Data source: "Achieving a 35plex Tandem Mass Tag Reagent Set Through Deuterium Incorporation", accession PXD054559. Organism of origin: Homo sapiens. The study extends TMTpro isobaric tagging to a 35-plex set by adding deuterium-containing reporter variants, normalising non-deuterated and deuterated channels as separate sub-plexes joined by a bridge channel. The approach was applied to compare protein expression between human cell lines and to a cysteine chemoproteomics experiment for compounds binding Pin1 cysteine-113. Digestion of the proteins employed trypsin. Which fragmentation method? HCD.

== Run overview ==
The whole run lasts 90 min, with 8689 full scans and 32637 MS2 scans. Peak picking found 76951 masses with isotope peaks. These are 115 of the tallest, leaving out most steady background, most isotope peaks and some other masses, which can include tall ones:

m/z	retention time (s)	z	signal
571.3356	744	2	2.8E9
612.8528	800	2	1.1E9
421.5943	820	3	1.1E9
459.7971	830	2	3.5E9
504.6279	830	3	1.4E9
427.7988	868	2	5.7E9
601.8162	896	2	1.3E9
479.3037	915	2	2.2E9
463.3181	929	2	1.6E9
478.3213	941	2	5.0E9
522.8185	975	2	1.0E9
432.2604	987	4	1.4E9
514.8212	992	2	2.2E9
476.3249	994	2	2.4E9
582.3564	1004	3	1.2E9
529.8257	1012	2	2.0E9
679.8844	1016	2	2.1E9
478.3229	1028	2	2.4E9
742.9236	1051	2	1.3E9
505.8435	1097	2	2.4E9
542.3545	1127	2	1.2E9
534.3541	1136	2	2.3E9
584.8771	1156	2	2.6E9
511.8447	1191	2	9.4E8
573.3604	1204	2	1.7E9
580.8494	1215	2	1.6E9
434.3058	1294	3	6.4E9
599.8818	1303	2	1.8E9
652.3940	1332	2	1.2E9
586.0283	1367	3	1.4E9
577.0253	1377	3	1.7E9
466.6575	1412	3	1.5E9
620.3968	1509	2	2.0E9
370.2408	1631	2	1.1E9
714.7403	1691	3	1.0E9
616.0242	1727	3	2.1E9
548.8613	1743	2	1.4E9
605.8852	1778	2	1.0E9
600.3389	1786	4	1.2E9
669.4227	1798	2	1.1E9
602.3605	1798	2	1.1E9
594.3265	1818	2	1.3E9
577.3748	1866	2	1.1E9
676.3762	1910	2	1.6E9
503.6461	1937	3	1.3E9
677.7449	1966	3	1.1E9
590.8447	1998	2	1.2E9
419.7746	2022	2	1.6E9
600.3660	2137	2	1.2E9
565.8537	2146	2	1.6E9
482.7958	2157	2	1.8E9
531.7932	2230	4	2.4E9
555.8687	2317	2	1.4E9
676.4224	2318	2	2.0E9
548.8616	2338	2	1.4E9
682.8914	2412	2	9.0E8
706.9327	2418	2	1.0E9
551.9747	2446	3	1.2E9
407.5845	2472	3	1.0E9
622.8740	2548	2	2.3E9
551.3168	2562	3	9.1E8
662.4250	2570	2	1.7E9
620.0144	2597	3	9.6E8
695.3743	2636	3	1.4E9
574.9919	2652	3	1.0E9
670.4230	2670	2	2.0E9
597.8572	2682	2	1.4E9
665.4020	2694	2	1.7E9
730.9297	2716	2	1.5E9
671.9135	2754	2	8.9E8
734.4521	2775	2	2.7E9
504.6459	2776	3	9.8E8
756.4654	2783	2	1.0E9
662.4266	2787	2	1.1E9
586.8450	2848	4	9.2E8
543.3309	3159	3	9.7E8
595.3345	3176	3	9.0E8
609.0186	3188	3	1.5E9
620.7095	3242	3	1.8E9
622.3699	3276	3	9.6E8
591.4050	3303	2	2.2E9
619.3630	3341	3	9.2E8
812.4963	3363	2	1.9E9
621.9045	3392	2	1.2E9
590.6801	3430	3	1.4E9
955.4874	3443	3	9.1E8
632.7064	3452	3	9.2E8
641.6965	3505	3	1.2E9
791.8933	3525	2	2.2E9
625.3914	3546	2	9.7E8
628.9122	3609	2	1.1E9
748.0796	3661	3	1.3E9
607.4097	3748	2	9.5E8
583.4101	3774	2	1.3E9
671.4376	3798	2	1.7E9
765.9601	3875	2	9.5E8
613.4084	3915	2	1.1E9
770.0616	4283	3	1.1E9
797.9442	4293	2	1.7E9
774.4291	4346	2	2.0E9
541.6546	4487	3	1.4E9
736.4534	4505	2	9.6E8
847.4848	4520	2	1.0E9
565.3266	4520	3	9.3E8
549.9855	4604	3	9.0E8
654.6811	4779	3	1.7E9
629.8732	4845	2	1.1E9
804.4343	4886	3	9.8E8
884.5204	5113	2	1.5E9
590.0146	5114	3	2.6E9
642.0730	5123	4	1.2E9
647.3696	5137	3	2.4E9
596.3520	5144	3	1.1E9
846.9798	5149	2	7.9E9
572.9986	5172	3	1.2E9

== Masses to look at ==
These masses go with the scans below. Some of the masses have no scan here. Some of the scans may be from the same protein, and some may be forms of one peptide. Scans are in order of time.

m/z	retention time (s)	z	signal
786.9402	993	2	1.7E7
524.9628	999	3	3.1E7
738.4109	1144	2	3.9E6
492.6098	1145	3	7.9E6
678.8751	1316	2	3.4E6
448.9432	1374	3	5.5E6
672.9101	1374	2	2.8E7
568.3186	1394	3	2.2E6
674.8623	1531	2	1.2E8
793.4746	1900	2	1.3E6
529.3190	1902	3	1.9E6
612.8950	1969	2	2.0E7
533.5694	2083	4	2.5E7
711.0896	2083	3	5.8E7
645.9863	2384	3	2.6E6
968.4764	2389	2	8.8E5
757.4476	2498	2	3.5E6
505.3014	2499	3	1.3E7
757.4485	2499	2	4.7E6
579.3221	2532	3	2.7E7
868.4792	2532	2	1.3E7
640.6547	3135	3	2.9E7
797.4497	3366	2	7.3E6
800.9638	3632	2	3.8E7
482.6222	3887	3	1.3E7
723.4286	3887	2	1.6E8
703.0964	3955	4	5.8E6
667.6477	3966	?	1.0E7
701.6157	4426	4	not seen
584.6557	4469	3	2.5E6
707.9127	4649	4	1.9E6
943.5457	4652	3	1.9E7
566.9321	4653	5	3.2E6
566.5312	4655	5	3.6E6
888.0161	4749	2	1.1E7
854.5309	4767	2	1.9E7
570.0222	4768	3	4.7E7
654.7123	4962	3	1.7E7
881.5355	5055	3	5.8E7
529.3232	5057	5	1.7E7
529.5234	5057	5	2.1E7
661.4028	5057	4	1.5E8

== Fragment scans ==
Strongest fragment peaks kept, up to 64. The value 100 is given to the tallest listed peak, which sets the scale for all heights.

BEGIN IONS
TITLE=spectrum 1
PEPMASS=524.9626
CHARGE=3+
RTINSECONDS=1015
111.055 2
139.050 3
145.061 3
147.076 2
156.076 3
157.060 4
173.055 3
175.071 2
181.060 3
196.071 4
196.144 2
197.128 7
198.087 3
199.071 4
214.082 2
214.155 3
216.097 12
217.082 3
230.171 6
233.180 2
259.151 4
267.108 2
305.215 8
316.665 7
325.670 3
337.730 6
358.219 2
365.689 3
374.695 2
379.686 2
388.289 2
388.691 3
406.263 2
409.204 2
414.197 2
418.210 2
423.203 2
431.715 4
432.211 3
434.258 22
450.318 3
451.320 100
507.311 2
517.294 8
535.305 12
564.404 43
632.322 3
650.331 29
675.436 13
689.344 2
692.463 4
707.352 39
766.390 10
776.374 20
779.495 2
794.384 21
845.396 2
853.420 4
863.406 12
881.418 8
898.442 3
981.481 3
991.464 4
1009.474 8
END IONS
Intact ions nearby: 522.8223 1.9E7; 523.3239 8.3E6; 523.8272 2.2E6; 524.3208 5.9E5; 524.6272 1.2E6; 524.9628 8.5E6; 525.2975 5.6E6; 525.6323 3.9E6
Shortlist: {"[TMTpro]-ETDGSSQIK[TMTpro]": "99%"}
Protein: General transcription factor II-I (GTF2I, P78347)
Marked peaks: 145.06 is internal-GS, 147.08 is internal-SS-CO, 157.06 is internal-SS-H2O, 173.06 is internal-DG, 175.07 is internal-SS, 198.09 is internal-SQ-H2O, 199.07 is internal-TD-H2O, 216.10 is internal-SQ, 217.08 is internal-TD, 305.22 is tag ion, 406.26 is a1, 434.26 is b1, 451.32 is y1, 507.31 is a2, 517.29 is b2-H2O, 535.31 is b2, 564.40 is y2, 632.32 is b3-H2O, 650.33 is b3, 675.44 is y3-NH3, 689.34 is b4-H2O, 692.46 is y3, 707.35 is b4, 766.39 is a5, 776.37 is b5-H2O, 779.50 is y4, 794.38 is b5, 853.42 is a6, 863.41 is b6-H2O, 881.42 is b6, 981.48 is a7, 991.46 is b7-H2O, 1009.47 is b7

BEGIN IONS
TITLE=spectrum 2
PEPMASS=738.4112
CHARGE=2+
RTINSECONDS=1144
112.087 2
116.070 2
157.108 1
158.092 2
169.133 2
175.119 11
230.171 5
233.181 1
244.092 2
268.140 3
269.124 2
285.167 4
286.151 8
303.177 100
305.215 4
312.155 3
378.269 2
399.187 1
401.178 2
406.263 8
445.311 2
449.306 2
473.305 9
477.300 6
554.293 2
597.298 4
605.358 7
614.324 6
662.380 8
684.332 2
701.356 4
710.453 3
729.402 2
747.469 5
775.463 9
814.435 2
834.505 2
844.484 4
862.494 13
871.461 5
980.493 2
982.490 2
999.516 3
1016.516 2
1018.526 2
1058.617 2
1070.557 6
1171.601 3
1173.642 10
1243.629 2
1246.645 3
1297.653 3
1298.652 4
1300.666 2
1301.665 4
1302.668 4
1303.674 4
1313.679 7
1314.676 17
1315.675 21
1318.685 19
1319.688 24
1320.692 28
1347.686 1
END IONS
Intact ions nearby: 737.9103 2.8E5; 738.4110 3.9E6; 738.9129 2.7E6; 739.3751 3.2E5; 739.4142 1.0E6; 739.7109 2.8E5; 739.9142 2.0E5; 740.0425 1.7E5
Shortlist: {"[TMTpro]-TAQGLSPVDQR": "99%"}
Protein: E3 ubiquitin-protein ligase TRIM33 (TRIM33, Q9UPN9)
Marked peaks: 112.09 is imm(R-NH3), 157.11 is y1-H2O, 158.09 is y1-NH3, 175.12 is y1, 244.09 is internal-DQ, 285.17 is y2-H2O, 286.15 is y2-NH3, 303.18 is y2, 305.22 is tag ion, 312.16 is internal-PVD, 378.27 is a1, 399.19 is internal-SPVD, 401.18 is y3-NH3, 406.26 is b1, 449.31 is a2, 477.30 is b2, 597.30 is y5-NH3, 605.36 is b3, 614.32 is y5, 662.38 is b4, 684.33 is y6-NH3, 701.36 is y6, 729.40 is prec-H2O^2+, 747.47 is a5, 775.46 is b5, 814.44 is y7, 834.51 is a6, 844.48 is b6-H2O, 862.49 is b6, 871.46 is y8, 982.49 is y9-NH3, 999.52 is y9, 1058.62 is b8, 1070.56 is y10, 1173.64 is b9

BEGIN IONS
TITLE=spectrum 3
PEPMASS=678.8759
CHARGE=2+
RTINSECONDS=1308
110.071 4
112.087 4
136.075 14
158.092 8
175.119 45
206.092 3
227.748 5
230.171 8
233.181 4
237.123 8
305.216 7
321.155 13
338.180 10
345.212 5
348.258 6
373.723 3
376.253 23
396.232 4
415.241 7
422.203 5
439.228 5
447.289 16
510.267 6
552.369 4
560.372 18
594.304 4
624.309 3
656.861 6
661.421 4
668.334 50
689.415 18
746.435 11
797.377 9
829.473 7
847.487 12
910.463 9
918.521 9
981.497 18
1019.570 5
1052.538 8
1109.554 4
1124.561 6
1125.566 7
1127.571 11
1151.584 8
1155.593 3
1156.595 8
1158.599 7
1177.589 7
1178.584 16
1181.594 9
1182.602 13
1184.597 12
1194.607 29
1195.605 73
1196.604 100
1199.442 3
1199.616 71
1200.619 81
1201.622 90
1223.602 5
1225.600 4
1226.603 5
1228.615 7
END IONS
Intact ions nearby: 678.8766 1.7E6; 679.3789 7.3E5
Shortlist: {"[TMTpro]-AALEGTATYR": "99%"}
Protein: Heme-binding protein 1 (HEBP1, Q9NRV9)
Marked peaks: 112.09 is imm(R-NH3), 136.08 is imm(Y), 158.09 is y1-NH3, 175.12 is y1, 305.22 is tag ion, 321.16 is y2-NH3, 338.18 is y2, 348.26 is a1, 376.25 is b1, 422.20 is y3-NH3, 439.23 is y3, 447.29 is b2, 510.27 is y4, 560.37 is b3, 661.42 is a4, 668.33 is y6, 689.42 is b4, 746.44 is b5, 797.38 is y7, 829.47 is b6-H2O, 847.49 is b6, 910.46 is y8, 918.52 is b7, 981.50 is y9, 1019.57 is b8

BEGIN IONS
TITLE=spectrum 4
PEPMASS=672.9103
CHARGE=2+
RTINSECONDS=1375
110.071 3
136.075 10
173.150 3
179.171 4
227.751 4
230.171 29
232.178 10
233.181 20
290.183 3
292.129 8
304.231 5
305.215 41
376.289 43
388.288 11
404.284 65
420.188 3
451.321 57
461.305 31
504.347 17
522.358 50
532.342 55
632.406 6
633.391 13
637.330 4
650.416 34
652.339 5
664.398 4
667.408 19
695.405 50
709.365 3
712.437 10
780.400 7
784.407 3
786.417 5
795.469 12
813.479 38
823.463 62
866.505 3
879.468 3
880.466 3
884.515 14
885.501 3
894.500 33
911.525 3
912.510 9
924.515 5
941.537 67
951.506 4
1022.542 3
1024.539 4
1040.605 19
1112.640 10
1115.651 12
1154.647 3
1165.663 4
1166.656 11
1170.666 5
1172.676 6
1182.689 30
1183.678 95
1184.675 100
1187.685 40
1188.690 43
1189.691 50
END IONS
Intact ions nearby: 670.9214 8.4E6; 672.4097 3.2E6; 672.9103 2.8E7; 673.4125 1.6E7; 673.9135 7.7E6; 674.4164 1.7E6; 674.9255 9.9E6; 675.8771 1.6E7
Shortlist: {"[TMTpro]-VGAYQAK[TMTpro]": "99%"}
Protein: Nucleolar protein 9 (NOP9, Q86U38)
Marked peaks: 136.08 is imm(Y), 292.13 is internal-YQ, 305.22 is tag ion, 376.29 is a1, 404.28 is b1, 420.19 is internal-GAYQ, 451.32 is y1, 461.31 is b2, 504.35 is a3, 522.36 is y2, 532.34 is b3, 632.41 is y3-H2O, 633.39 is y3-NH3, 650.42 is y3, 664.40 is prec-NH3^2+, 667.41 is a4, 695.41 is b4, 795.47 is y4-H2O, 813.48 is y4, 823.46 is b5, 866.51 is a6, 884.52 is y5, 894.50 is b6, 924.52 is y6-NH3, 941.54 is y6

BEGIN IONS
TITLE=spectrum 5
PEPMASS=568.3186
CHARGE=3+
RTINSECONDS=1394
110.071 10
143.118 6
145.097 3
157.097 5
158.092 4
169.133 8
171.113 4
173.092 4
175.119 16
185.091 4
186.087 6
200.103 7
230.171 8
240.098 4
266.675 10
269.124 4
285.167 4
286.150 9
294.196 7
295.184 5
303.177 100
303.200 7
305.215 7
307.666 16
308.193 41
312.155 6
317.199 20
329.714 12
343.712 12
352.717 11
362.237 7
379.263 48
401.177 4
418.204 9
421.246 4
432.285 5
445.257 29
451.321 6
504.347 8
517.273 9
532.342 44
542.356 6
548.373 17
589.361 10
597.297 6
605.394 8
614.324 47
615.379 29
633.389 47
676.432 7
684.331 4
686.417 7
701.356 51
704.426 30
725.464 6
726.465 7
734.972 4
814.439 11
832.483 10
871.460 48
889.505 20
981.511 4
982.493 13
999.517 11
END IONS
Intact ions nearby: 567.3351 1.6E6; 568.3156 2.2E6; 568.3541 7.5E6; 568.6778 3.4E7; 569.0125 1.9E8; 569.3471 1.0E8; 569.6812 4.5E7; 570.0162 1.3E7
Compared with scan 2, the neutral mass is about 227.13 Da heavier. Shared peaks include that scan's y1, y2, y5, y6, y7, y8 and y9. Moved by the same mass: that scan's b1 to 633.39 (b3 here), b2 to 704.43 (b4 here), b3 to 832.48 (b5 here), b4 to 889.51 (b6 here).
Shortlist: {"[TMTpro]-GK[Acetyl]TAQGLSPVDQR": "90%"}
Protein: E3 ubiquitin-protein ligase TRIM33 (TRIM33, Q9UPN9)
Marked peaks: 143.12 is imm(K(ac)), 145.10 is internal-TA-CO, 157.10 is internal-SP-CO, 158.09 is y1-NH3, 171.11 is internal-GL, 173.09 is internal-TA, 175.12 is y1, 185.09 is internal-SP, 186.09 is internal-QG, 200.10 is internal-AQ, 266.68 is b2^2+, 285.17 is y2-H2O, 286.15 is y2-NH3, 303.18 is y2, 305.22 is tag ion, 307.67 is y5^2+, 308.19 is b3-H2O^2+, 312.16 is internal-PVD, 317.20 is b3^2+, 343.71 is b4-H2O^2+, 352.72 is b4^2+, 362.24 is b1, 401.18 is y3-NH3, 418.20 is y3, 445.26 is b6^2+, 504.35 is a2, 517.27 is y4, 532.34 is b2, 597.30 is y5-NH3, 605.39 is a3, 614.32 is y5, 615.38 is b3-H2O, 633.39 is b3, 676.43 is a4, 684.33 is y6-NH3, 686.42 is b4-H2O, 701.36 is y6, 704.43 is b4, 814.44 is y7, 832.48 is b5, 871.46 is y8, 889.51 is b6, 981.51 is y9-H2O, 982.49 is y9-NH3, 999.52 is y9

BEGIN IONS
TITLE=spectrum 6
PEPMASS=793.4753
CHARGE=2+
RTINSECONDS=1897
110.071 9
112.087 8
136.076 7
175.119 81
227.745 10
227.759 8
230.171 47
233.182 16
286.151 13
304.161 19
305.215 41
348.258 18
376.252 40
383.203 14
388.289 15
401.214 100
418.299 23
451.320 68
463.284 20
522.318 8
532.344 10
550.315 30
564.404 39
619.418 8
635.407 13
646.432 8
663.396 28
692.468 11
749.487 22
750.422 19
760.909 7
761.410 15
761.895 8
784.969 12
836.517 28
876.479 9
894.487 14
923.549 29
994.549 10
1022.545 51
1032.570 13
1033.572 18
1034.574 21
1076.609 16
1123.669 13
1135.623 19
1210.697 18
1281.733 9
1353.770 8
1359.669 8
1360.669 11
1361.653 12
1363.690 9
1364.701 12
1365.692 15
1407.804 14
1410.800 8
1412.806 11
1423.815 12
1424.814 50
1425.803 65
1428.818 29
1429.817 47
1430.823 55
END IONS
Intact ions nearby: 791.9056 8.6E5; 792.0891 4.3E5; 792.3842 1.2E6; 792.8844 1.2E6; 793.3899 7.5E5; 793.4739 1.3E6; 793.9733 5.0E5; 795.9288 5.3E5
Shortlist: {"[TMTpro]-ASSLSSGQLK[TMTpro]": "99%"}
Protein: Activity-dependent neuroprotector homeobox protein (ADNP, Q9H2P0)
Marked peaks: 305.22 is tag ion, 348.26 is a1, 376.25 is b1, 451.32 is y1, 463.28 is b2, 522.32 is a3, 550.32 is b3, 564.40 is y2, 635.41 is a4, 663.40 is b4, 692.47 is y3, 749.49 is y4, 836.52 is y5, 876.48 is b7-H2O, 894.49 is b7, 923.55 is y6, 994.55 is a8, 1022.55 is b8, 1123.67 is y8, 1135.62 is b9, 1210.70 is y9

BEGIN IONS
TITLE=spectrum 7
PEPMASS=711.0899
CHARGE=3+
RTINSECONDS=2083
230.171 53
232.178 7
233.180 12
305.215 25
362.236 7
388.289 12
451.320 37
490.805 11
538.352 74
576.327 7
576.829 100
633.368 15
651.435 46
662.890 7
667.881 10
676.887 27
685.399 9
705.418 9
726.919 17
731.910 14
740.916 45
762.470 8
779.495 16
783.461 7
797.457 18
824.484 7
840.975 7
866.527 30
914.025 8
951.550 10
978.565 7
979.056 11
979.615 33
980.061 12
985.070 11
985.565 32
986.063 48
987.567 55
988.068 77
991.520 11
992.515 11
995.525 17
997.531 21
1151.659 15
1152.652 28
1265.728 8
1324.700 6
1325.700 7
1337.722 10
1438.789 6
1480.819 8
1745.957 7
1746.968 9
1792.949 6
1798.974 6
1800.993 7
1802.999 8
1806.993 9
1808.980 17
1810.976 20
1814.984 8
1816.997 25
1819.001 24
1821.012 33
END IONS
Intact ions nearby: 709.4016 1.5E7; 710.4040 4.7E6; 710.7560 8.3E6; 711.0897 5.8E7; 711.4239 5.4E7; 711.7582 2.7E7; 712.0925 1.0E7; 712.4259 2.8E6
Shortlist: {"[TMTpro]-GK[TMTpro]GEGDLSQLSK[TMTpro]": "99%"}
Protein: Spliceosome-associated protein CWC15 homolog (CWC15, Q9P013)
Marked peaks: 305.22 is tag ion, 362.24 is b1, 451.32 is y1, 490.81 is b4^2+, 538.35 is y2, 576.83 is b6^2+, 633.37 is b7^2+, 651.44 is y3, 667.88 is b8-H2O^2+, 676.89 is b8^2+, 705.42 is prec-NH3^3+, 731.91 is b9-H2O^2+, 740.92 is b9^2+, 762.47 is y4-NH3, 779.50 is y4, 797.46 is b10^2+, 840.98 is b11^2+, 866.53 is y5, 979.62 is y6, 1151.66 is y8, 1152.65 is b6, 1265.73 is b7, 1337.72 is y10, 1480.82 is b9

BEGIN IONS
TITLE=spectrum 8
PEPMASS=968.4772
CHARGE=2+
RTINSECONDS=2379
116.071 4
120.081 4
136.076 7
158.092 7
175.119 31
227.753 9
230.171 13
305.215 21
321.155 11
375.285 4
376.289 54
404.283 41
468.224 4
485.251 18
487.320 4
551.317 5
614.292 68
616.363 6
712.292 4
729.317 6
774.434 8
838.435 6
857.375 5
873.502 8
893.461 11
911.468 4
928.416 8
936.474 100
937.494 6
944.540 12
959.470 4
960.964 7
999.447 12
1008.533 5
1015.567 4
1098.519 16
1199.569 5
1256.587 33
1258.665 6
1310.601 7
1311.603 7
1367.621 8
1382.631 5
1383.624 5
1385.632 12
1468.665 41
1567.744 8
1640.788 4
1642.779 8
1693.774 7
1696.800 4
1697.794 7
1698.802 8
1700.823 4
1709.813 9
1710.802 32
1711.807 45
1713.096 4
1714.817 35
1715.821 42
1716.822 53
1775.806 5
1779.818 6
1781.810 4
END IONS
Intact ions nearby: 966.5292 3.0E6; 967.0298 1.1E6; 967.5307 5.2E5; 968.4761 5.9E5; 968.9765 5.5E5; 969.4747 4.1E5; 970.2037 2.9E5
Shortlist: {"[TMTpro]-VM[Oxidation]EGTVAAQDEFYR": "99%"}
Protein: Tyrosine-protein kinase CSK (CSK, P41240)
Marked peaks: 120.08 is imm(F), 136.08 is imm(Y), 158.09 is y1-NH3, 175.12 is y1, 305.22 is tag ion, 321.16 is y2-NH3, 376.29 is a1, 404.28 is b1, 468.22 is y3-NH3, 485.25 is y3, 487.32 is b2-CH4SO, 551.32 is b2, 614.29 is y4, 616.36 is b3-CH4SO, 712.29 is y5-NH3, 729.32 is y5, 774.43 is b5-CH4SO, 838.44 is b5, 857.38 is y6, 873.50 is b6-CH4SO, 928.42 is y7, 936.47 is prec-CH4SO^2+, 937.49 is b6, 944.54 is b7-CH4SO, 959.47 is prec-H2O^2+, 999.45 is y8, 1008.53 is b7, 1015.57 is b8-CH4SO, 1098.52 is y9, 1199.57 is y10, 1256.59 is y11, 1258.67 is b10-CH4SO, 1367.62 is y12-H2O, 1385.63 is y12, 1468.67 is y13-CH4SO

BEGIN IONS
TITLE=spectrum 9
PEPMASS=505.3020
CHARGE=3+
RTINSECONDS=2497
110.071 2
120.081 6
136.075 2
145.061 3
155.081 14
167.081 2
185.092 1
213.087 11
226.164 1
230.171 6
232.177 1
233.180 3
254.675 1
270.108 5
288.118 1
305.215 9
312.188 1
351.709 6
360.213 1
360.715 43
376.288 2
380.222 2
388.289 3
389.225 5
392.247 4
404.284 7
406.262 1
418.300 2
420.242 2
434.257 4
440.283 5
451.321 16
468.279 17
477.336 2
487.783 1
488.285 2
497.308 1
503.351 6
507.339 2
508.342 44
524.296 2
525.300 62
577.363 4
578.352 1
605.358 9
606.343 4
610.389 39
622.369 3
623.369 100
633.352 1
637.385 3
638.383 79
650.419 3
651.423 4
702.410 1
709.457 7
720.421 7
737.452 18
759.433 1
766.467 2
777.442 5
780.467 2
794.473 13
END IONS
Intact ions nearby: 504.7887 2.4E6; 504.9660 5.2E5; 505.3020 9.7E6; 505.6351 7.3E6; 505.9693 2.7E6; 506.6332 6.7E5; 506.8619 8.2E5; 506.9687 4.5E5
Shortlist: {"[TMTpro]-YGLVGPN[Deamidated]GK[TMTpro]": "99%"}
Protein: ATP-binding cassette sub-family F member 1 (ABCF1, Q8NE71)
Marked peaks: 136.08 is imm(Y), 155.08 is internal-GP, 185.09 is internal-PN[Deamidated]-CO, 213.09 is internal-PN[Deamidated], 226.16 is y1^2+, 254.68 is y2^2+, 270.11 is internal-GPN[Deamidated], 305.22 is tag ion, 312.19 is y3^2+, 360.72 is y4^2+, 389.23 is y5^2+, 440.28 is a1, 451.32 is y1, 468.28 is b1, 497.31 is a2, 508.34 is y2, 525.30 is b2, 605.36 is y3-H2O, 606.34 is y3-NH3, 610.39 is a3, 623.37 is y3, 638.38 is b3, 702.41 is y4-H2O, 709.46 is a4, 720.42 is y4, 737.45 is b4, 777.44 is y5, 794.47 is b5

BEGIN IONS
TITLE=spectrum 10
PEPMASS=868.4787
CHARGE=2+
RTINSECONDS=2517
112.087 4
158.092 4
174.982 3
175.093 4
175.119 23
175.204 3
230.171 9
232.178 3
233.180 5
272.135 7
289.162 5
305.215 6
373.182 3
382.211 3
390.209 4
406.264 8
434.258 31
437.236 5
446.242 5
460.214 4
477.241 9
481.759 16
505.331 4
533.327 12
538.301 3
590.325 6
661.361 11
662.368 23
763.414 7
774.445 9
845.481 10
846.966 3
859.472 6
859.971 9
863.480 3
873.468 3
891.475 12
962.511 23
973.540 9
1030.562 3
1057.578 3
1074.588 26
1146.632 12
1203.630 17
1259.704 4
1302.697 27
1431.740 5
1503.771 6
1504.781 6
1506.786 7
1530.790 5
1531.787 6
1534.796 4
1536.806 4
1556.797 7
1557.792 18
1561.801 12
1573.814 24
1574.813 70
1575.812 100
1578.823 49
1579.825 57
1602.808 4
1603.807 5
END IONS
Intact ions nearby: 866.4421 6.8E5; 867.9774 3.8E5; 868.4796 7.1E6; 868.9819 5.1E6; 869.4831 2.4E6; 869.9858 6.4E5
Shortlist: {"[TMTpro]-EVETQALALSTNR": "99%"}
Protein: Nucleolar protein 9 (NOP9, Q86U38)
Marked peaks: 112.09 is imm(R-NH3), 158.09 is y1-NH3, 175.12 is y1, 272.14 is y2-NH3, 289.16 is y2, 305.22 is tag ion, 373.18 is y3-NH3, 390.21 is y3, 406.26 is a1, 434.26 is b1, 460.21 is y4-NH3, 477.24 is y4, 505.33 is a2, 533.33 is b2, 590.33 is y5, 661.36 is y6, 662.37 is b3, 763.41 is b4, 774.45 is y7, 845.48 is y8, 859.47 is prec-H2O^2+, 859.97 is prec-NH3^2+, 863.48 is a5, 873.47 is b5-H2O, 891.48 is b5, 962.51 is b6, 973.54 is y9, 1057.58 is b7-H2O, 1074.59 is y10, 1146.63 is b8, 1203.63 is y11, 1259.70 is b9, 1302.70 is y12

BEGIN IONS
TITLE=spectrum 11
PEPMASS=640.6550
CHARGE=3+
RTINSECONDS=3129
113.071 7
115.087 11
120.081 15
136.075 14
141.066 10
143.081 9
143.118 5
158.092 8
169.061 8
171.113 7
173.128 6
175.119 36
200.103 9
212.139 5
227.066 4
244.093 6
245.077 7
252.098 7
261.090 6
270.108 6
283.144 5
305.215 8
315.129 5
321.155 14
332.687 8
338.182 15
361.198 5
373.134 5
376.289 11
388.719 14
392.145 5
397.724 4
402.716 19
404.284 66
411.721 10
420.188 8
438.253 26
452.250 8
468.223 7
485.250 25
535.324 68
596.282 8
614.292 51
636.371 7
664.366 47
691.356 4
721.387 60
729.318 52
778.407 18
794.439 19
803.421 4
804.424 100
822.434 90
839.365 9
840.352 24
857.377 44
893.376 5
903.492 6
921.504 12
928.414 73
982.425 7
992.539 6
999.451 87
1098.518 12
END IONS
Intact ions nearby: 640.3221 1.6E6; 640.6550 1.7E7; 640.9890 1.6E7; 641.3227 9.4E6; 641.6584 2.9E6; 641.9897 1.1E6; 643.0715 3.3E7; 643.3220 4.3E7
Against scan 8, the neutral mass is about 16.00 Da lighter. Shared peaks include that scan's y1, y3, y4, y5, y6, y7, y8 and y9. Shifted by that mass: that scan's b2 to 535.32, b5 to 822.43, b6 to 921.50, b7 to 992.54.
Shortlist: {"[TMTpro]-VMEGTVAAQDEFYR": "99%"}
Protein: Tyrosine-protein kinase CSK (CSK, P41240)
Marked peaks: 115.09 is internal-AA-CO, 120.08 is imm(F), 136.08 is imm(Y), 143.08 is internal-AA, 143.12 is internal-VA-CO, 158.09 is y1-NH3, 171.11 is internal-VA, 175.12 is y1, 200.10 is internal-AQ, 227.07 is internal-DE-H2O, 244.09 is internal-QD, 245.08 is internal-DE, 261.09 is internal-ME, 305.22 is tag ion, 315.13 is internal-AQD, 321.16 is y2-NH3, 338.18 is y2, 373.13 is internal-QDE, 376.29 is a1, 392.15 is internal-DEF, 404.28 is b1, 420.19 is y6-H2O^2+, 468.22 is y3-NH3, 485.25 is y3, 535.32 is b2, 596.28 is y4-H2O, 614.29 is y4, 636.37 is a3, 664.37 is b3, 721.39 is b4, 729.32 is y5, 794.44 is a5, 804.42 is b5-H2O, 822.43 is b5, 839.37 is y6-H2O, 840.35 is y6-NH3, 857.38 is y6, 903.49 is b6-H2O, 921.50 is b6, 928.41 is y7, 982.43 is y8-NH3, 992.54 is b7, 999.45 is y8, 1098.52 is y9

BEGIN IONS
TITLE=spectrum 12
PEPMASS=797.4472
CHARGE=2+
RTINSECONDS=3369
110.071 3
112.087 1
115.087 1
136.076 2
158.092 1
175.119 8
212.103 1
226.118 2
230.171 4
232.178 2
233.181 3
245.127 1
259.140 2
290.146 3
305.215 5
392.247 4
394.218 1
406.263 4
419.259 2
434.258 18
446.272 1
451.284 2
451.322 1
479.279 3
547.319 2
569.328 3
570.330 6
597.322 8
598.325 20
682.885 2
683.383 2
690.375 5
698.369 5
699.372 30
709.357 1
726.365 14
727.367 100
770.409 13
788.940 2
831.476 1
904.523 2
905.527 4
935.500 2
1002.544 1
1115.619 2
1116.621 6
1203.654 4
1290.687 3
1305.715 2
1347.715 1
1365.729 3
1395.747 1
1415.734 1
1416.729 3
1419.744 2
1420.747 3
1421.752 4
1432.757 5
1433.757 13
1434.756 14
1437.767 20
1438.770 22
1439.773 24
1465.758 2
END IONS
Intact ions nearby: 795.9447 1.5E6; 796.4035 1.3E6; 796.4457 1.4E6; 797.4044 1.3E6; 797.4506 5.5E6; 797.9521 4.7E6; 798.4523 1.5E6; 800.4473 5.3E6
Shortlist: {"[TMTpro]-SSPNPFITGLTR": "90%"}
Protein: Synaptojanin-1 (SYNJ1, O43426)
Marked peaks: 112.09 is imm(R-NH3), 158.09 is y1-NH3, 175.12 is y1, 259.14 is y2-NH3, 305.22 is tag ion, 392.25 is b1, 446.27 is y4, 451.28 is a2, 479.28 is b2, 547.32 is y5, 690.38 is b4, 788.94 is prec-NH3^2+, 904.52 is y8, 1115.62 is y10

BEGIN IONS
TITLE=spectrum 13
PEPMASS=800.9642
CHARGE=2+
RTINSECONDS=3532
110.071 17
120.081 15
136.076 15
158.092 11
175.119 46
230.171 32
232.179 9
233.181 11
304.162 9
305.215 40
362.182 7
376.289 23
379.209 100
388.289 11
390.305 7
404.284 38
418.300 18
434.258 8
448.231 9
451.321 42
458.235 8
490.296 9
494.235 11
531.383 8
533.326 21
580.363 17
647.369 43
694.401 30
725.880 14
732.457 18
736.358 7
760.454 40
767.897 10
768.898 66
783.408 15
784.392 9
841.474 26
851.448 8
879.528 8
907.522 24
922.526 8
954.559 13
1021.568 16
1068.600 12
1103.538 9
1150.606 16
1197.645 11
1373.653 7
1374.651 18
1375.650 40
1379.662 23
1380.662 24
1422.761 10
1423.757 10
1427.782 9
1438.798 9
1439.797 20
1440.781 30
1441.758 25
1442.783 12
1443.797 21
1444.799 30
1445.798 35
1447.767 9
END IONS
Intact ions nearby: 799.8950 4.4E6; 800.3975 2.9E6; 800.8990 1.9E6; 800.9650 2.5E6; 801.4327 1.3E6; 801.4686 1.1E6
Shortlist: {"[TMTpro]-VENLFNEK[TMTpro]": "99%"}
Protein: General transcription factor II-I (GTF2I, P78347)
Marked peaks: 120.08 is imm(F), 305.22 is tag ion, 376.29 is a1, 404.28 is b1, 451.32 is y1, 533.33 is b2, 580.36 is y2, 647.37 is b3, 694.40 is y3, 732.46 is a4, 760.45 is b4, 841.47 is y4, 879.53 is a5, 907.52 is b5, 954.56 is y5, 1021.57 is b6, 1068.60 is y6, 1150.61 is b7, 1197.65 is y7

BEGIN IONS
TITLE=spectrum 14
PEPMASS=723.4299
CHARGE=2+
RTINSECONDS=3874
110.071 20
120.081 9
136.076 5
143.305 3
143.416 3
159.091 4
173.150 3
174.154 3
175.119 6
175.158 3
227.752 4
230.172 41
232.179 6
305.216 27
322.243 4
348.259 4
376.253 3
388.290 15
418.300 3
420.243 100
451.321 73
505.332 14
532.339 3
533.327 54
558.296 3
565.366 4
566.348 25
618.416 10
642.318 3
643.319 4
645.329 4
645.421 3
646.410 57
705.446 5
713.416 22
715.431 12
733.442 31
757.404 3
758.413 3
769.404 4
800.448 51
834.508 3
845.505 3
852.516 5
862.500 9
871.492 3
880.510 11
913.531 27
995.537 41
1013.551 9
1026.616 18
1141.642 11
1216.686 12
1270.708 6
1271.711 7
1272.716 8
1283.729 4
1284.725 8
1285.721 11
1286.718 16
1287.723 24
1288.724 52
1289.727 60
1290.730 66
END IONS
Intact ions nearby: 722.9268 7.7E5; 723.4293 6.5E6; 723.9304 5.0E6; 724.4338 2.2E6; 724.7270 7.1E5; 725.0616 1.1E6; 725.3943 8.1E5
Shortlist: {"[TMTpro]-DILSFDK[TMTpro]": "99%"}
Protein: Scaffold attachment factor B2 (SAFB2, Q14151)
Marked peaks: 120.08 is imm(F), 305.22 is tag ion, 420.24 is b1, 451.32 is y1, 505.33 is a2, 533.33 is b2, 566.35 is y2, 618.42 is a3, 646.41 is b3, 705.45 is a4, 713.42 is y3, 715.43 is b4-H2O, 733.44 is b4, 800.45 is y4, 852.52 is a5, 862.50 is b5-H2O, 880.51 is b5, 913.53 is y5, 995.54 is b6, 1026.62 is y6

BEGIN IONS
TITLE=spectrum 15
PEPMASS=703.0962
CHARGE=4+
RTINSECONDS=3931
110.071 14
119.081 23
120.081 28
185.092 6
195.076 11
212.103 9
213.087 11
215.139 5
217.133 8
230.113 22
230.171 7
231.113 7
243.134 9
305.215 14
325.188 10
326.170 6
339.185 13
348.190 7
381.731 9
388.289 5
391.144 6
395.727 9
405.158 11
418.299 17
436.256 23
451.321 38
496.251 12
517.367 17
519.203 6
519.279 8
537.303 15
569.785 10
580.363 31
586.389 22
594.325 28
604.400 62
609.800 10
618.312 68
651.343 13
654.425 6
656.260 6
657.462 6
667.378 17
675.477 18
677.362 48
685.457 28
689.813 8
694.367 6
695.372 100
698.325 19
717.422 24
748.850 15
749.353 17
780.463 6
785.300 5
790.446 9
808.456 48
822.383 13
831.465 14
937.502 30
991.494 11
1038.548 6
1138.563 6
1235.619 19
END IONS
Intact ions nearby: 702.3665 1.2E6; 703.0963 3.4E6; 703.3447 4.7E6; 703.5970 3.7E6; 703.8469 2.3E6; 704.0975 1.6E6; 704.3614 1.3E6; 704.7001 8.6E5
Shortlist: {"[TMTpro]-MTGTLETQFTC[Carbamidomethyl]PFC[Carbamidomethyl]NHEK[TMTpro]": "99%"}
Protein: Transcription elongation factor 1 homolog (ELOF1, P60002)
Marked peaks: 110.07 is imm(H), 120.08 is imm(F), 212.10 is internal-TQ-H2O, 215.14 is internal-TL, 230.11 is internal-TQ, 243.13 is internal-LE, 305.22 is tag ion, 405.16 is internal-C[Carbamidomethyl]PF, 436.26 is b1, 451.32 is y1, 496.25 is y5^2+, 519.20 is internal-PFC[Carbamidomethyl]N, 537.30 is b2, 569.79 is y6^2+, 580.36 is y2, 594.33 is b3, 609.80 is y7-NH3^2+, 618.31 is y7^2+, 656.26 is internal-PFC[Carbamidomethyl]NH, 667.38 is a4, 677.36 is b4-H2O, 689.81 is y8-NH3^2+, 695.37 is b4, 698.33 is y8^2+, 717.42 is y3, 748.85 is y9^2+, 749.35 is y9^2+ 13C, 780.46 is a5, 785.30 is internal-PFC[Carbamidomethyl]NHE, 790.45 is b5-H2O, 808.46 is b5, 822.38 is y10^2+, 831.47 is y4, 937.50 is b6, 991.49 is y5, 1038.55 is b7, 1138.56 is y6, 1235.62 is y7

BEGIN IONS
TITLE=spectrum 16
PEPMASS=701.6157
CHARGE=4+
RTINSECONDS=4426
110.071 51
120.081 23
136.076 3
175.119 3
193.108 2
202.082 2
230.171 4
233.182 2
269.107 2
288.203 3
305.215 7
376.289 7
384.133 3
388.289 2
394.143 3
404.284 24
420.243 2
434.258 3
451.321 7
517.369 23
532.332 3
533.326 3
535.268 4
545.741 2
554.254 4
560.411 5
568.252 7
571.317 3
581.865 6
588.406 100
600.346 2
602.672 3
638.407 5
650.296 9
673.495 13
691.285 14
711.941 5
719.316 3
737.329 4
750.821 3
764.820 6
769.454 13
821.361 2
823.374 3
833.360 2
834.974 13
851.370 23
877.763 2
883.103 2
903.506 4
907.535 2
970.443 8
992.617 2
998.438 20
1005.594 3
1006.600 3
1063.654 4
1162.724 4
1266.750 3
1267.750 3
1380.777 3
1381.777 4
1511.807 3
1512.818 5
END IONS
Shortlist: not identified

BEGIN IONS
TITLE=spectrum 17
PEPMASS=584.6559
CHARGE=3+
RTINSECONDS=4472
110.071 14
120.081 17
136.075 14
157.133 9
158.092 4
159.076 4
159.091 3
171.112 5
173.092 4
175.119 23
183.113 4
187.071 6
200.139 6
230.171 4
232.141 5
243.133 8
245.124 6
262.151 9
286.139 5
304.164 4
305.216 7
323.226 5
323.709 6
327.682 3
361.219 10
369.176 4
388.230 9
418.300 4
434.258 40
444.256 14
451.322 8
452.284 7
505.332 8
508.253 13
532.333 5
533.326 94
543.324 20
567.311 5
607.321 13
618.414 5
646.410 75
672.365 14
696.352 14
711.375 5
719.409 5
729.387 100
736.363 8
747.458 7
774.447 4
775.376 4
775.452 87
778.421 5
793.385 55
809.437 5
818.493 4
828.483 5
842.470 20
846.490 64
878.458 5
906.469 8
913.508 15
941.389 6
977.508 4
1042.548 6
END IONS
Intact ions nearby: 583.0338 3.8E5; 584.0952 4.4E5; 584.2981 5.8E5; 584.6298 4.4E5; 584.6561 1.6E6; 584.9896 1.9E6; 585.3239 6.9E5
Shortlist: {"[TMTpro]-EVLEALGEVM[Oxidation]VSR": "99%"}
Protein: ATP-binding cassette sub-family F member 1 (ABCF1, Q8NE71)
Marked peaks: 158.09 is y1-NH3, 159.08 is internal-GE-CO, 171.11 is internal-LG, 175.12 is y1, 187.07 is internal-GE, 243.13 is internal-LE, 245.12 is y2-NH3, 262.15 is y2, 286.14 is internal-GEV, 304.16 is y5^2+, 305.22 is tag ion, 361.22 is y3, 434.26 is b1, 444.26 is y4-CH4SO, 505.33 is a2, 508.25 is y4, 533.33 is b2, 543.32 is y5-CH4SO, 607.32 is y5, 618.41 is a3, 646.41 is b3, 672.37 is y6-CH4SO, 729.39 is y7-CH4SO, 736.36 is y6, 747.46 is a4, 775.38 is y7-H2O, 775.45 is b4, 793.39 is y7, 818.49 is a5, 828.48 is b5-H2O, 842.47 is y8-CH4SO, 846.49 is b5, 906.47 is y8, 913.51 is y9-CH4SO, 977.51 is y9, 1042.55 is y10-CH4SO

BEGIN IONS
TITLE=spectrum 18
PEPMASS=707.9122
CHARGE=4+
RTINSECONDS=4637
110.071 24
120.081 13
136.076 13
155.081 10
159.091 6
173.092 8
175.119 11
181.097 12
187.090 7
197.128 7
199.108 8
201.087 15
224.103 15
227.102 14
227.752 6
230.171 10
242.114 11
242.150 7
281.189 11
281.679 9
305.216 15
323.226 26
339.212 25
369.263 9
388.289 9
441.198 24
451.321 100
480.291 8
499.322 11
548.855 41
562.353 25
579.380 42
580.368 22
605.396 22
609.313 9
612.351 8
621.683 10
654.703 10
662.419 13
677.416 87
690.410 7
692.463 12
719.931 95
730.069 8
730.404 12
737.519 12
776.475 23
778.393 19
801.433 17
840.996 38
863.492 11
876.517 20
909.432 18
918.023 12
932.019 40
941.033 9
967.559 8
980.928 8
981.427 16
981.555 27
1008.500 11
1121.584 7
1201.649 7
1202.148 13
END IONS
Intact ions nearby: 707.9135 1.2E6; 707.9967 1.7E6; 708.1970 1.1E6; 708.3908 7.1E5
Shortlist: {"[TMTpro]-K[TMTpro]PYVLNDLEAEASLPEK[TMTpro]": "99%"}
Protein: Nucleolar protein 16 (NOP16, Q9Y3C1)
Marked peaks: 136.08 is imm(Y), 173.09 is internal-EA-CO, 199.11 is internal-PE-CO, 201.09 is internal-EA, 227.10 is internal-PE, 281.68 is y2-H2O^2+, 305.22 is tag ion, 339.21 is y3^2+, 369.26 is b1^2+, 451.32 is y1, 499.32 is b3^2+, 548.86 is b4^2+, 562.35 is y2-H2O, 580.37 is y2, 605.40 is b5^2+, 662.42 is b6^2+, 677.42 is y3, 719.93 is b7^2+, 737.52 is b1, 776.48 is b8^2+, 841.00 is b9^2+, 876.52 is b10^2+, 941.03 is b11^2+

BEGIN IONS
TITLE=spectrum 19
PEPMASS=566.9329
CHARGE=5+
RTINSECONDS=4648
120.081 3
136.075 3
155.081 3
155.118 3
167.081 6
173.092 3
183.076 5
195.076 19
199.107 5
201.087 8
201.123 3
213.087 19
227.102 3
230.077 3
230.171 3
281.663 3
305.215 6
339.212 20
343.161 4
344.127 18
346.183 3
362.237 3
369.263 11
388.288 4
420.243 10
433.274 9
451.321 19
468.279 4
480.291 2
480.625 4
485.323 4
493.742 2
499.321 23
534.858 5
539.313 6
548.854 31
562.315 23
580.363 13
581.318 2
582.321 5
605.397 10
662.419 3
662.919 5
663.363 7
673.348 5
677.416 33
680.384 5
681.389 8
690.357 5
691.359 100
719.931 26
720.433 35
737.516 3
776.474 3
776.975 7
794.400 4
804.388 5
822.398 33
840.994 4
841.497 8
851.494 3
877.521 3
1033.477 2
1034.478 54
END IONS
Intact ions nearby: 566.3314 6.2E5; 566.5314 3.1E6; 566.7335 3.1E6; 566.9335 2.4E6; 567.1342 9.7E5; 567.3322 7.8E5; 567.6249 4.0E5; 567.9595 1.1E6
Shortlist: {"[TMTpro]-K[TMTpro]PYVLNDLEAEASLPEK[TMTpro] as its M+2 isotope": "99%"}
Protein: Nucleolar protein 16 (NOP16, Q9Y3C1)
Marked peaks: 136.08 is imm(Y), 305.22 is tag ion, 339.21 is y3^2+, 343.16 is internal-LND, 369.26 is b1^2+, 451.32 is y1, 499.32 is b3^2+, 539.31 is y7^2+, 548.85 is b4^2+, 580.36 is y2, 605.40 is b5^2+, 662.42 is b6^2+, 662.92 is b6^2+ 13C, 677.42 is y3, 719.93 is b7^2+, 720.43 is b7^2+ 13C, 737.52 is b1, 776.47 is b8^2+, 776.98 is b8^2+ 13C, 840.99 is b9^2+, 841.50 is b9^2+ 13C

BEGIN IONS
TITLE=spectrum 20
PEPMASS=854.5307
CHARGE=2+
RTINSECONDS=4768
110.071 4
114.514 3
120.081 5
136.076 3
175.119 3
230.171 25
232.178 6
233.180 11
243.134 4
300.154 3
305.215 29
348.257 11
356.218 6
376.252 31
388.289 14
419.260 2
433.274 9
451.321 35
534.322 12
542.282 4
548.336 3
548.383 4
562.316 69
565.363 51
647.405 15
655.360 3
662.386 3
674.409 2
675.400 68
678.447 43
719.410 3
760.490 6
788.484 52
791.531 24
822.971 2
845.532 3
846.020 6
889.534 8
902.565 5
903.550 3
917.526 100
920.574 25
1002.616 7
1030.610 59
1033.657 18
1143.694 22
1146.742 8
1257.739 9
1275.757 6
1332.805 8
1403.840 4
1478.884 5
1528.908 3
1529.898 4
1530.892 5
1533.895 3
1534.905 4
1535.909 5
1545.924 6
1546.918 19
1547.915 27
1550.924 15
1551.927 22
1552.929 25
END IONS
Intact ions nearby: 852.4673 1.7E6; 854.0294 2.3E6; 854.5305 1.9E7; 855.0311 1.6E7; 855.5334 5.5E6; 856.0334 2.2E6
Shortlist: {"[TMTpro]-AGEIIEIINK[TMTpro]": "99%"}
Protein: Nucleoside diphosphate kinase homolog 7 (NME7, Q9Y5B8)
Marked peaks: 243.13 is internal-EI, 300.15 is internal-GEI, 305.22 is tag ion, 348.26 is a1, 356.22 is internal-EII, 376.25 is b1, 433.27 is b2, 451.32 is y1, 534.32 is a3, 548.34 is y2-NH3, 562.32 is b3, 565.36 is y2, 647.41 is a4, 675.40 is b4, 678.45 is y3, 760.49 is a5, 788.48 is b5, 791.53 is y4, 846.02 is prec-NH3^2+, 889.53 is a6, 902.57 is y5-H2O, 903.55 is y5-NH3, 917.53 is b6, 920.57 is y5, 1002.62 is a7, 1030.61 is b7, 1033.66 is y6, 1143.69 is b8, 1146.74 is y7, 1257.74 is b9, 1332.81 is y9

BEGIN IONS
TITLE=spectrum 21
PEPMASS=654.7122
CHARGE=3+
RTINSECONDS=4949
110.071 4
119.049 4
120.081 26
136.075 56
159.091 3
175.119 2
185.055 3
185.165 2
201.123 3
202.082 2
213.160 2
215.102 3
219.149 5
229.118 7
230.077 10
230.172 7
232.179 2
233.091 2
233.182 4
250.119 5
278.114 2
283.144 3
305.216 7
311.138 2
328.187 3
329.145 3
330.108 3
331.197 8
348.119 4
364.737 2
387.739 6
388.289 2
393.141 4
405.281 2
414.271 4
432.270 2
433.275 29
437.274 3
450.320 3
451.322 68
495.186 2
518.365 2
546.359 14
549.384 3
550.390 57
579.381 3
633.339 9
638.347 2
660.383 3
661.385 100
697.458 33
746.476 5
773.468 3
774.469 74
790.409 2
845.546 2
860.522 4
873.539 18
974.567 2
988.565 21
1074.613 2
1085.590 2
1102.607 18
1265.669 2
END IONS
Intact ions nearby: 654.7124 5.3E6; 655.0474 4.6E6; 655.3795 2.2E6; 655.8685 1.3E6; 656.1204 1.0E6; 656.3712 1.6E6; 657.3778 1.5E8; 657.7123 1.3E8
Shortlist: {"[TMTpro]-QIDLVDNYFVK[TMTpro]": "99%"}
Protein: E3 ubiquitin-protein ligase TRIM33 (TRIM33, Q9UPN9)
Marked peaks: 120.08 is imm(F), 136.08 is imm(Y), 185.17 is internal-LV-CO, 201.12 is internal-ID-CO, 202.08 is internal-DN-CO, 213.16 is internal-LV, 215.10 is internal-VD, 229.12 is internal-ID, 230.08 is internal-DN, 250.12 is internal-NY-CO, 278.11 is internal-NY, 283.14 is internal-YF-CO, 305.22 is tag ion, 311.14 is internal-YF, 328.19 is internal-DLV, 329.15 is internal-VDN, 393.14 is internal-DNY, 405.28 is a1, 433.28 is b1, 451.32 is y1, 518.37 is a2, 546.36 is b2, 550.39 is y2, 661.39 is b3, 697.46 is y3, 746.48 is a4, 774.47 is b4, 845.55 is a5, 860.52 is y4, 873.54 is b5, 974.57 is y5, 988.57 is b6, 1074.61 is a7, 1085.59 is b7-NH3, 1102.61 is b7, 1265.67 is b8

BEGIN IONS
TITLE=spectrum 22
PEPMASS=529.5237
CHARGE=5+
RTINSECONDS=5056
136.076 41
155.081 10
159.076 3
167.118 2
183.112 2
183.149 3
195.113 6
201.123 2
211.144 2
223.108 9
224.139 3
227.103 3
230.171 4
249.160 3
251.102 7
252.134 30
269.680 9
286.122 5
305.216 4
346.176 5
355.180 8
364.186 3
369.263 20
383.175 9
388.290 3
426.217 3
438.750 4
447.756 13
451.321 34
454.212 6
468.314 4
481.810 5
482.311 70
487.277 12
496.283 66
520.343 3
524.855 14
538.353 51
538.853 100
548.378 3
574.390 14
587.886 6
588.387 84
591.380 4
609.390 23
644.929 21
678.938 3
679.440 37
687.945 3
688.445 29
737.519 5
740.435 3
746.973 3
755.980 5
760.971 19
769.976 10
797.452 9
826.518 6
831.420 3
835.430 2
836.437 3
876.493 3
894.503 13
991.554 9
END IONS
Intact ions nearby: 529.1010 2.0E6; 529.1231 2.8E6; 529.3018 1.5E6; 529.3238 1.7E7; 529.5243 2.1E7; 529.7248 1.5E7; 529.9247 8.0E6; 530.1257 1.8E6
Shortlist: {"[TMTpro]-K[TMTpro]PELVISYLPPGMASK[TMTpro] as its M+1 isotope": "99%"}
Protein: General transcription factor II-I (GTF2I, P78347)
Marked peaks: 136.08 is imm(Y), 155.08 is internal-PG, 159.08 is internal-AS, 167.12 is internal-PP-CO, 183.11 is internal-IS-H2O, 183.15 is internal-LP-CO, 195.11 is internal-PP, 201.12 is internal-IS, 211.14 is internal-LP, 223.11 is internal-SY-CO, 227.10 is internal-PE, 251.10 is internal-SY, 252.13 is internal-PPG, 269.68 is y2^2+, 286.12 is internal-PGM, 305.22 is tag ion, 346.18 is internal-ISY-H2O, 364.19 is internal-ISY, 369.26 is b1^2+, 383.18 is internal-PPGM, 438.75 is y6-H2O^2+, 447.76 is y6^2+, 451.32 is y1, 454.21 is internal-PPGMA, 482.31 is b3^2+, 487.28 is y7-H2O^2+, 496.28 is y7^2+, 520.34 is y2-H2O, 538.35 is y2, 538.85 is b4^2+, 588.39 is b5^2+, 591.38 is y3-H2O, 609.39 is y3, 644.93 is b6^2+, 679.44 is b7-H2O^2+, 688.45 is b7^2+, 737.52 is b1, 740.44 is y4, 760.97 is b8-H2O^2+, 769.98 is b8^2+, 797.45 is y5, 826.52 is b9^2+, 876.49 is y6-H2O, 894.50 is y6, 991.55 is y7

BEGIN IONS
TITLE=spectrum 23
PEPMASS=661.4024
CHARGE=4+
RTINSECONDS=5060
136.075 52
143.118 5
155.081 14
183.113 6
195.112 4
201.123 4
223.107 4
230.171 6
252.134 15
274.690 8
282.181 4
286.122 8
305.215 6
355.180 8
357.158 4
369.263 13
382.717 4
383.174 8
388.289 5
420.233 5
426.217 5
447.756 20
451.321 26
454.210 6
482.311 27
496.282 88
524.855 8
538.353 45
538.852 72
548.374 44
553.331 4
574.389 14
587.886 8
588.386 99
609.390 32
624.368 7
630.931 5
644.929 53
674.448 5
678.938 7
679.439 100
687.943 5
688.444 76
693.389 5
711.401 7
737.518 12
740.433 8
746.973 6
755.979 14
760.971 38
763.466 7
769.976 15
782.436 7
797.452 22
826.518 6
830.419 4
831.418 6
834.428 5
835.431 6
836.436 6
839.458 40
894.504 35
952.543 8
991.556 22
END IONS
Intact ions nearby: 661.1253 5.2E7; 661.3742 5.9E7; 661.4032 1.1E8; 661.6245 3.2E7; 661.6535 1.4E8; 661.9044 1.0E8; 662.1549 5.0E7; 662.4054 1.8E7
Shortlist: {"[TMTpro]-K[TMTpro]PELVISYLPPGMASK[TMTpro]": "99%"}
Protein: General transcription factor II-I (GTF2I, P78347)
Marked peaks: 136.08 is imm(Y), 155.08 is internal-PG, 183.11 is internal-IS-H2O, 195.11 is internal-PP, 201.12 is internal-IS, 252.13 is internal-PPG, 286.12 is internal-PGM, 305.22 is tag ion, 357.16 is internal-PGMA, 369.26 is b1^2+, 383.17 is internal-PPGM, 447.76 is y6^2+, 451.32 is y1, 454.21 is internal-PPGMA, 482.31 is b3^2+, 496.28 is y7^2+, 538.35 is y2, 538.85 is b4^2+, 588.39 is b5^2+, 609.39 is y3, 644.93 is b6^2+, 679.44 is b7-H2O^2+, 688.44 is b7^2+, 737.52 is b1, 740.43 is y4, 760.97 is b8-H2O^2+, 769.98 is b8^2+, 797.45 is y5, 826.52 is b9^2+, 894.50 is y6, 991.56 is y7

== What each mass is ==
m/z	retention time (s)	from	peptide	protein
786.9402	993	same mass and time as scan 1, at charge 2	[TMTpro]-ETDGSSQIK[TMTpro]	GTF2I
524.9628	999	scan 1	[TMTpro]-ETDGSSQIK[TMTpro]	GTF2I
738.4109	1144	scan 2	[TMTpro]-TAQGLSPVDQR	TRIM33
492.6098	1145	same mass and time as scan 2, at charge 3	[TMTpro]-TAQGLSPVDQR	TRIM33
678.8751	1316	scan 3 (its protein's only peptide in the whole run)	[TMTpro]-AALEGTATYR	HEBP1 (rests on one peptide)
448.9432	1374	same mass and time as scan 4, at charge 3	[TMTpro]-VGAYQAK[TMTpro]	NOP9
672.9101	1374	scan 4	[TMTpro]-VGAYQAK[TMTpro]	NOP9
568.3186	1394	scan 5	[TMTpro]-GK[Acetyl]TAQGLSPVDQR	TRIM33
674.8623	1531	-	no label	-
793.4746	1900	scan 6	[TMTpro]-ASSLSSGQLK[TMTpro]	ADNP
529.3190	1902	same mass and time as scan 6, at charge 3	[TMTpro]-ASSLSSGQLK[TMTpro]	ADNP
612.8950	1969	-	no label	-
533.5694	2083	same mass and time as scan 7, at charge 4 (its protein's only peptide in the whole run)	[TMTpro]-GK[TMTpro]GEGDLSQLSK[TMTpro]	CWC15 (rests on one peptide)
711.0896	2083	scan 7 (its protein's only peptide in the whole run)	[TMTpro]-GK[TMTpro]GEGDLSQLSK[TMTpro]	CWC15 (rests on one peptide)
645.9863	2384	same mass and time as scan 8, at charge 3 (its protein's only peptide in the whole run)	[TMTpro]-VM[Oxidation]EGTVAAQDEFYR	CSK (rests on one peptide)
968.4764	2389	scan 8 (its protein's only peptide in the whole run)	[TMTpro]-VM[Oxidation]EGTVAAQDEFYR	CSK (rests on one peptide)
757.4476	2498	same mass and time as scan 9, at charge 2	[TMTpro]-YGLVGPN[Deamidated]GK[TMTpro]	ABCF1
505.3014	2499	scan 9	[TMTpro]-YGLVGPN[Deamidated]GK[TMTpro]	ABCF1
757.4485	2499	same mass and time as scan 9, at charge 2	[TMTpro]-YGLVGPN[Deamidated]GK[TMTpro]	ABCF1
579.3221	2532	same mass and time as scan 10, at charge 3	[TMTpro]-EVETQALALSTNR	NOP9
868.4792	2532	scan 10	[TMTpro]-EVETQALALSTNR	NOP9
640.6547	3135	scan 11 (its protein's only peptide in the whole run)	[TMTpro]-VMEGTVAAQDEFYR	CSK (rests on one peptide)
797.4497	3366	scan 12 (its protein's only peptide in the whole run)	[TMTpro]-SSPNPFITGLTR	SYNJ1 (rests on one peptide)
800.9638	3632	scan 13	[TMTpro]-VENLFNEK[TMTpro]	GTF2I
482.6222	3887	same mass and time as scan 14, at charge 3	[TMTpro]-DILSFDK[TMTpro]	SAFB2
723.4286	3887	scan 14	[TMTpro]-DILSFDK[TMTpro]	SAFB2
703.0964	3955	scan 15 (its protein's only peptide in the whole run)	[TMTpro]-MTGTLETQFTC[Carbamidomethyl]PFC[Carbamidomethyl]NHEK[TMTpro]	ELOF1 (rests on one peptide)
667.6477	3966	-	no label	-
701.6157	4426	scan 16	no label	-
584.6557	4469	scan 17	[TMTpro]-EVLEALGEVM[Oxidation]VSR	ABCF1
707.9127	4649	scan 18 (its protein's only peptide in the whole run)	[TMTpro]-K[TMTpro]PYVLNDLEAEASLPEK[TMTpro]	NOP16 (rests on one peptide)
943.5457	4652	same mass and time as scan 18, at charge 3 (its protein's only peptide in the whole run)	[TMTpro]-K[TMTpro]PYVLNDLEAEASLPEK[TMTpro]	NOP16 (rests on one peptide)
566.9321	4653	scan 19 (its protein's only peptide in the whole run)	[TMTpro]-K[TMTpro]PYVLNDLEAEASLPEK[TMTpro] as its M+2 isotope	NOP16 (rests on one peptide)
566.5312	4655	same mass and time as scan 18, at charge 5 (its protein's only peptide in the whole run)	[TMTpro]-K[TMTpro]PYVLNDLEAEASLPEK[TMTpro]	NOP16 (rests on one peptide)
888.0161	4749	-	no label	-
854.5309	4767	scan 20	[TMTpro]-AGEIIEIINK[TMTpro]	NME7
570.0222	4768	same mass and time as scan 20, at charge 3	[TMTpro]-AGEIIEIINK[TMTpro]	NME7
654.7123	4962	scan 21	[TMTpro]-QIDLVDNYFVK[TMTpro]	TRIM33
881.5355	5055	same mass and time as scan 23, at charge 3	[TMTpro]-K[TMTpro]PELVISYLPPGMASK[TMTpro]	GTF2I
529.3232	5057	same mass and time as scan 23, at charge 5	[TMTpro]-K[TMTpro]PELVISYLPPGMASK[TMTpro]	GTF2I
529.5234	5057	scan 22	[TMTpro]-K[TMTpro]PELVISYLPPGMASK[TMTpro] as its M+1 isotope	GTF2I
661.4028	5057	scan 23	[TMTpro]-K[TMTpro]PELVISYLPPGMASK[TMTpro]	GTF2I

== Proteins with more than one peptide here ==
- Scans 1, 13, 22 and 23: 3 peptides of General transcription factor II-I (GTF2I, P78347). These scans cover residues 645-660, 737-744 and 983-991 of its 998 residues.
- Scans 2, 5 and 21: 3 peptides of E3 ubiquitin-protein ligase TRIM33 (TRIM33, Q9UPN9). These scans cover residues 190-200 and 952-964 of its 1127 residues.
- Scans 4 and 10: 2 peptides of Nucleolar protein 9 (NOP9, Q86U38). These scans cover residues 92-104 and 415-421 of its 636 residues.
- Scans 9 and 17: 2 peptides of ATP-binding cassette sub-family F member 1 (ABCF1, Q8NE71). These scans cover residues 332-340 and 830-842 of its 845 residues.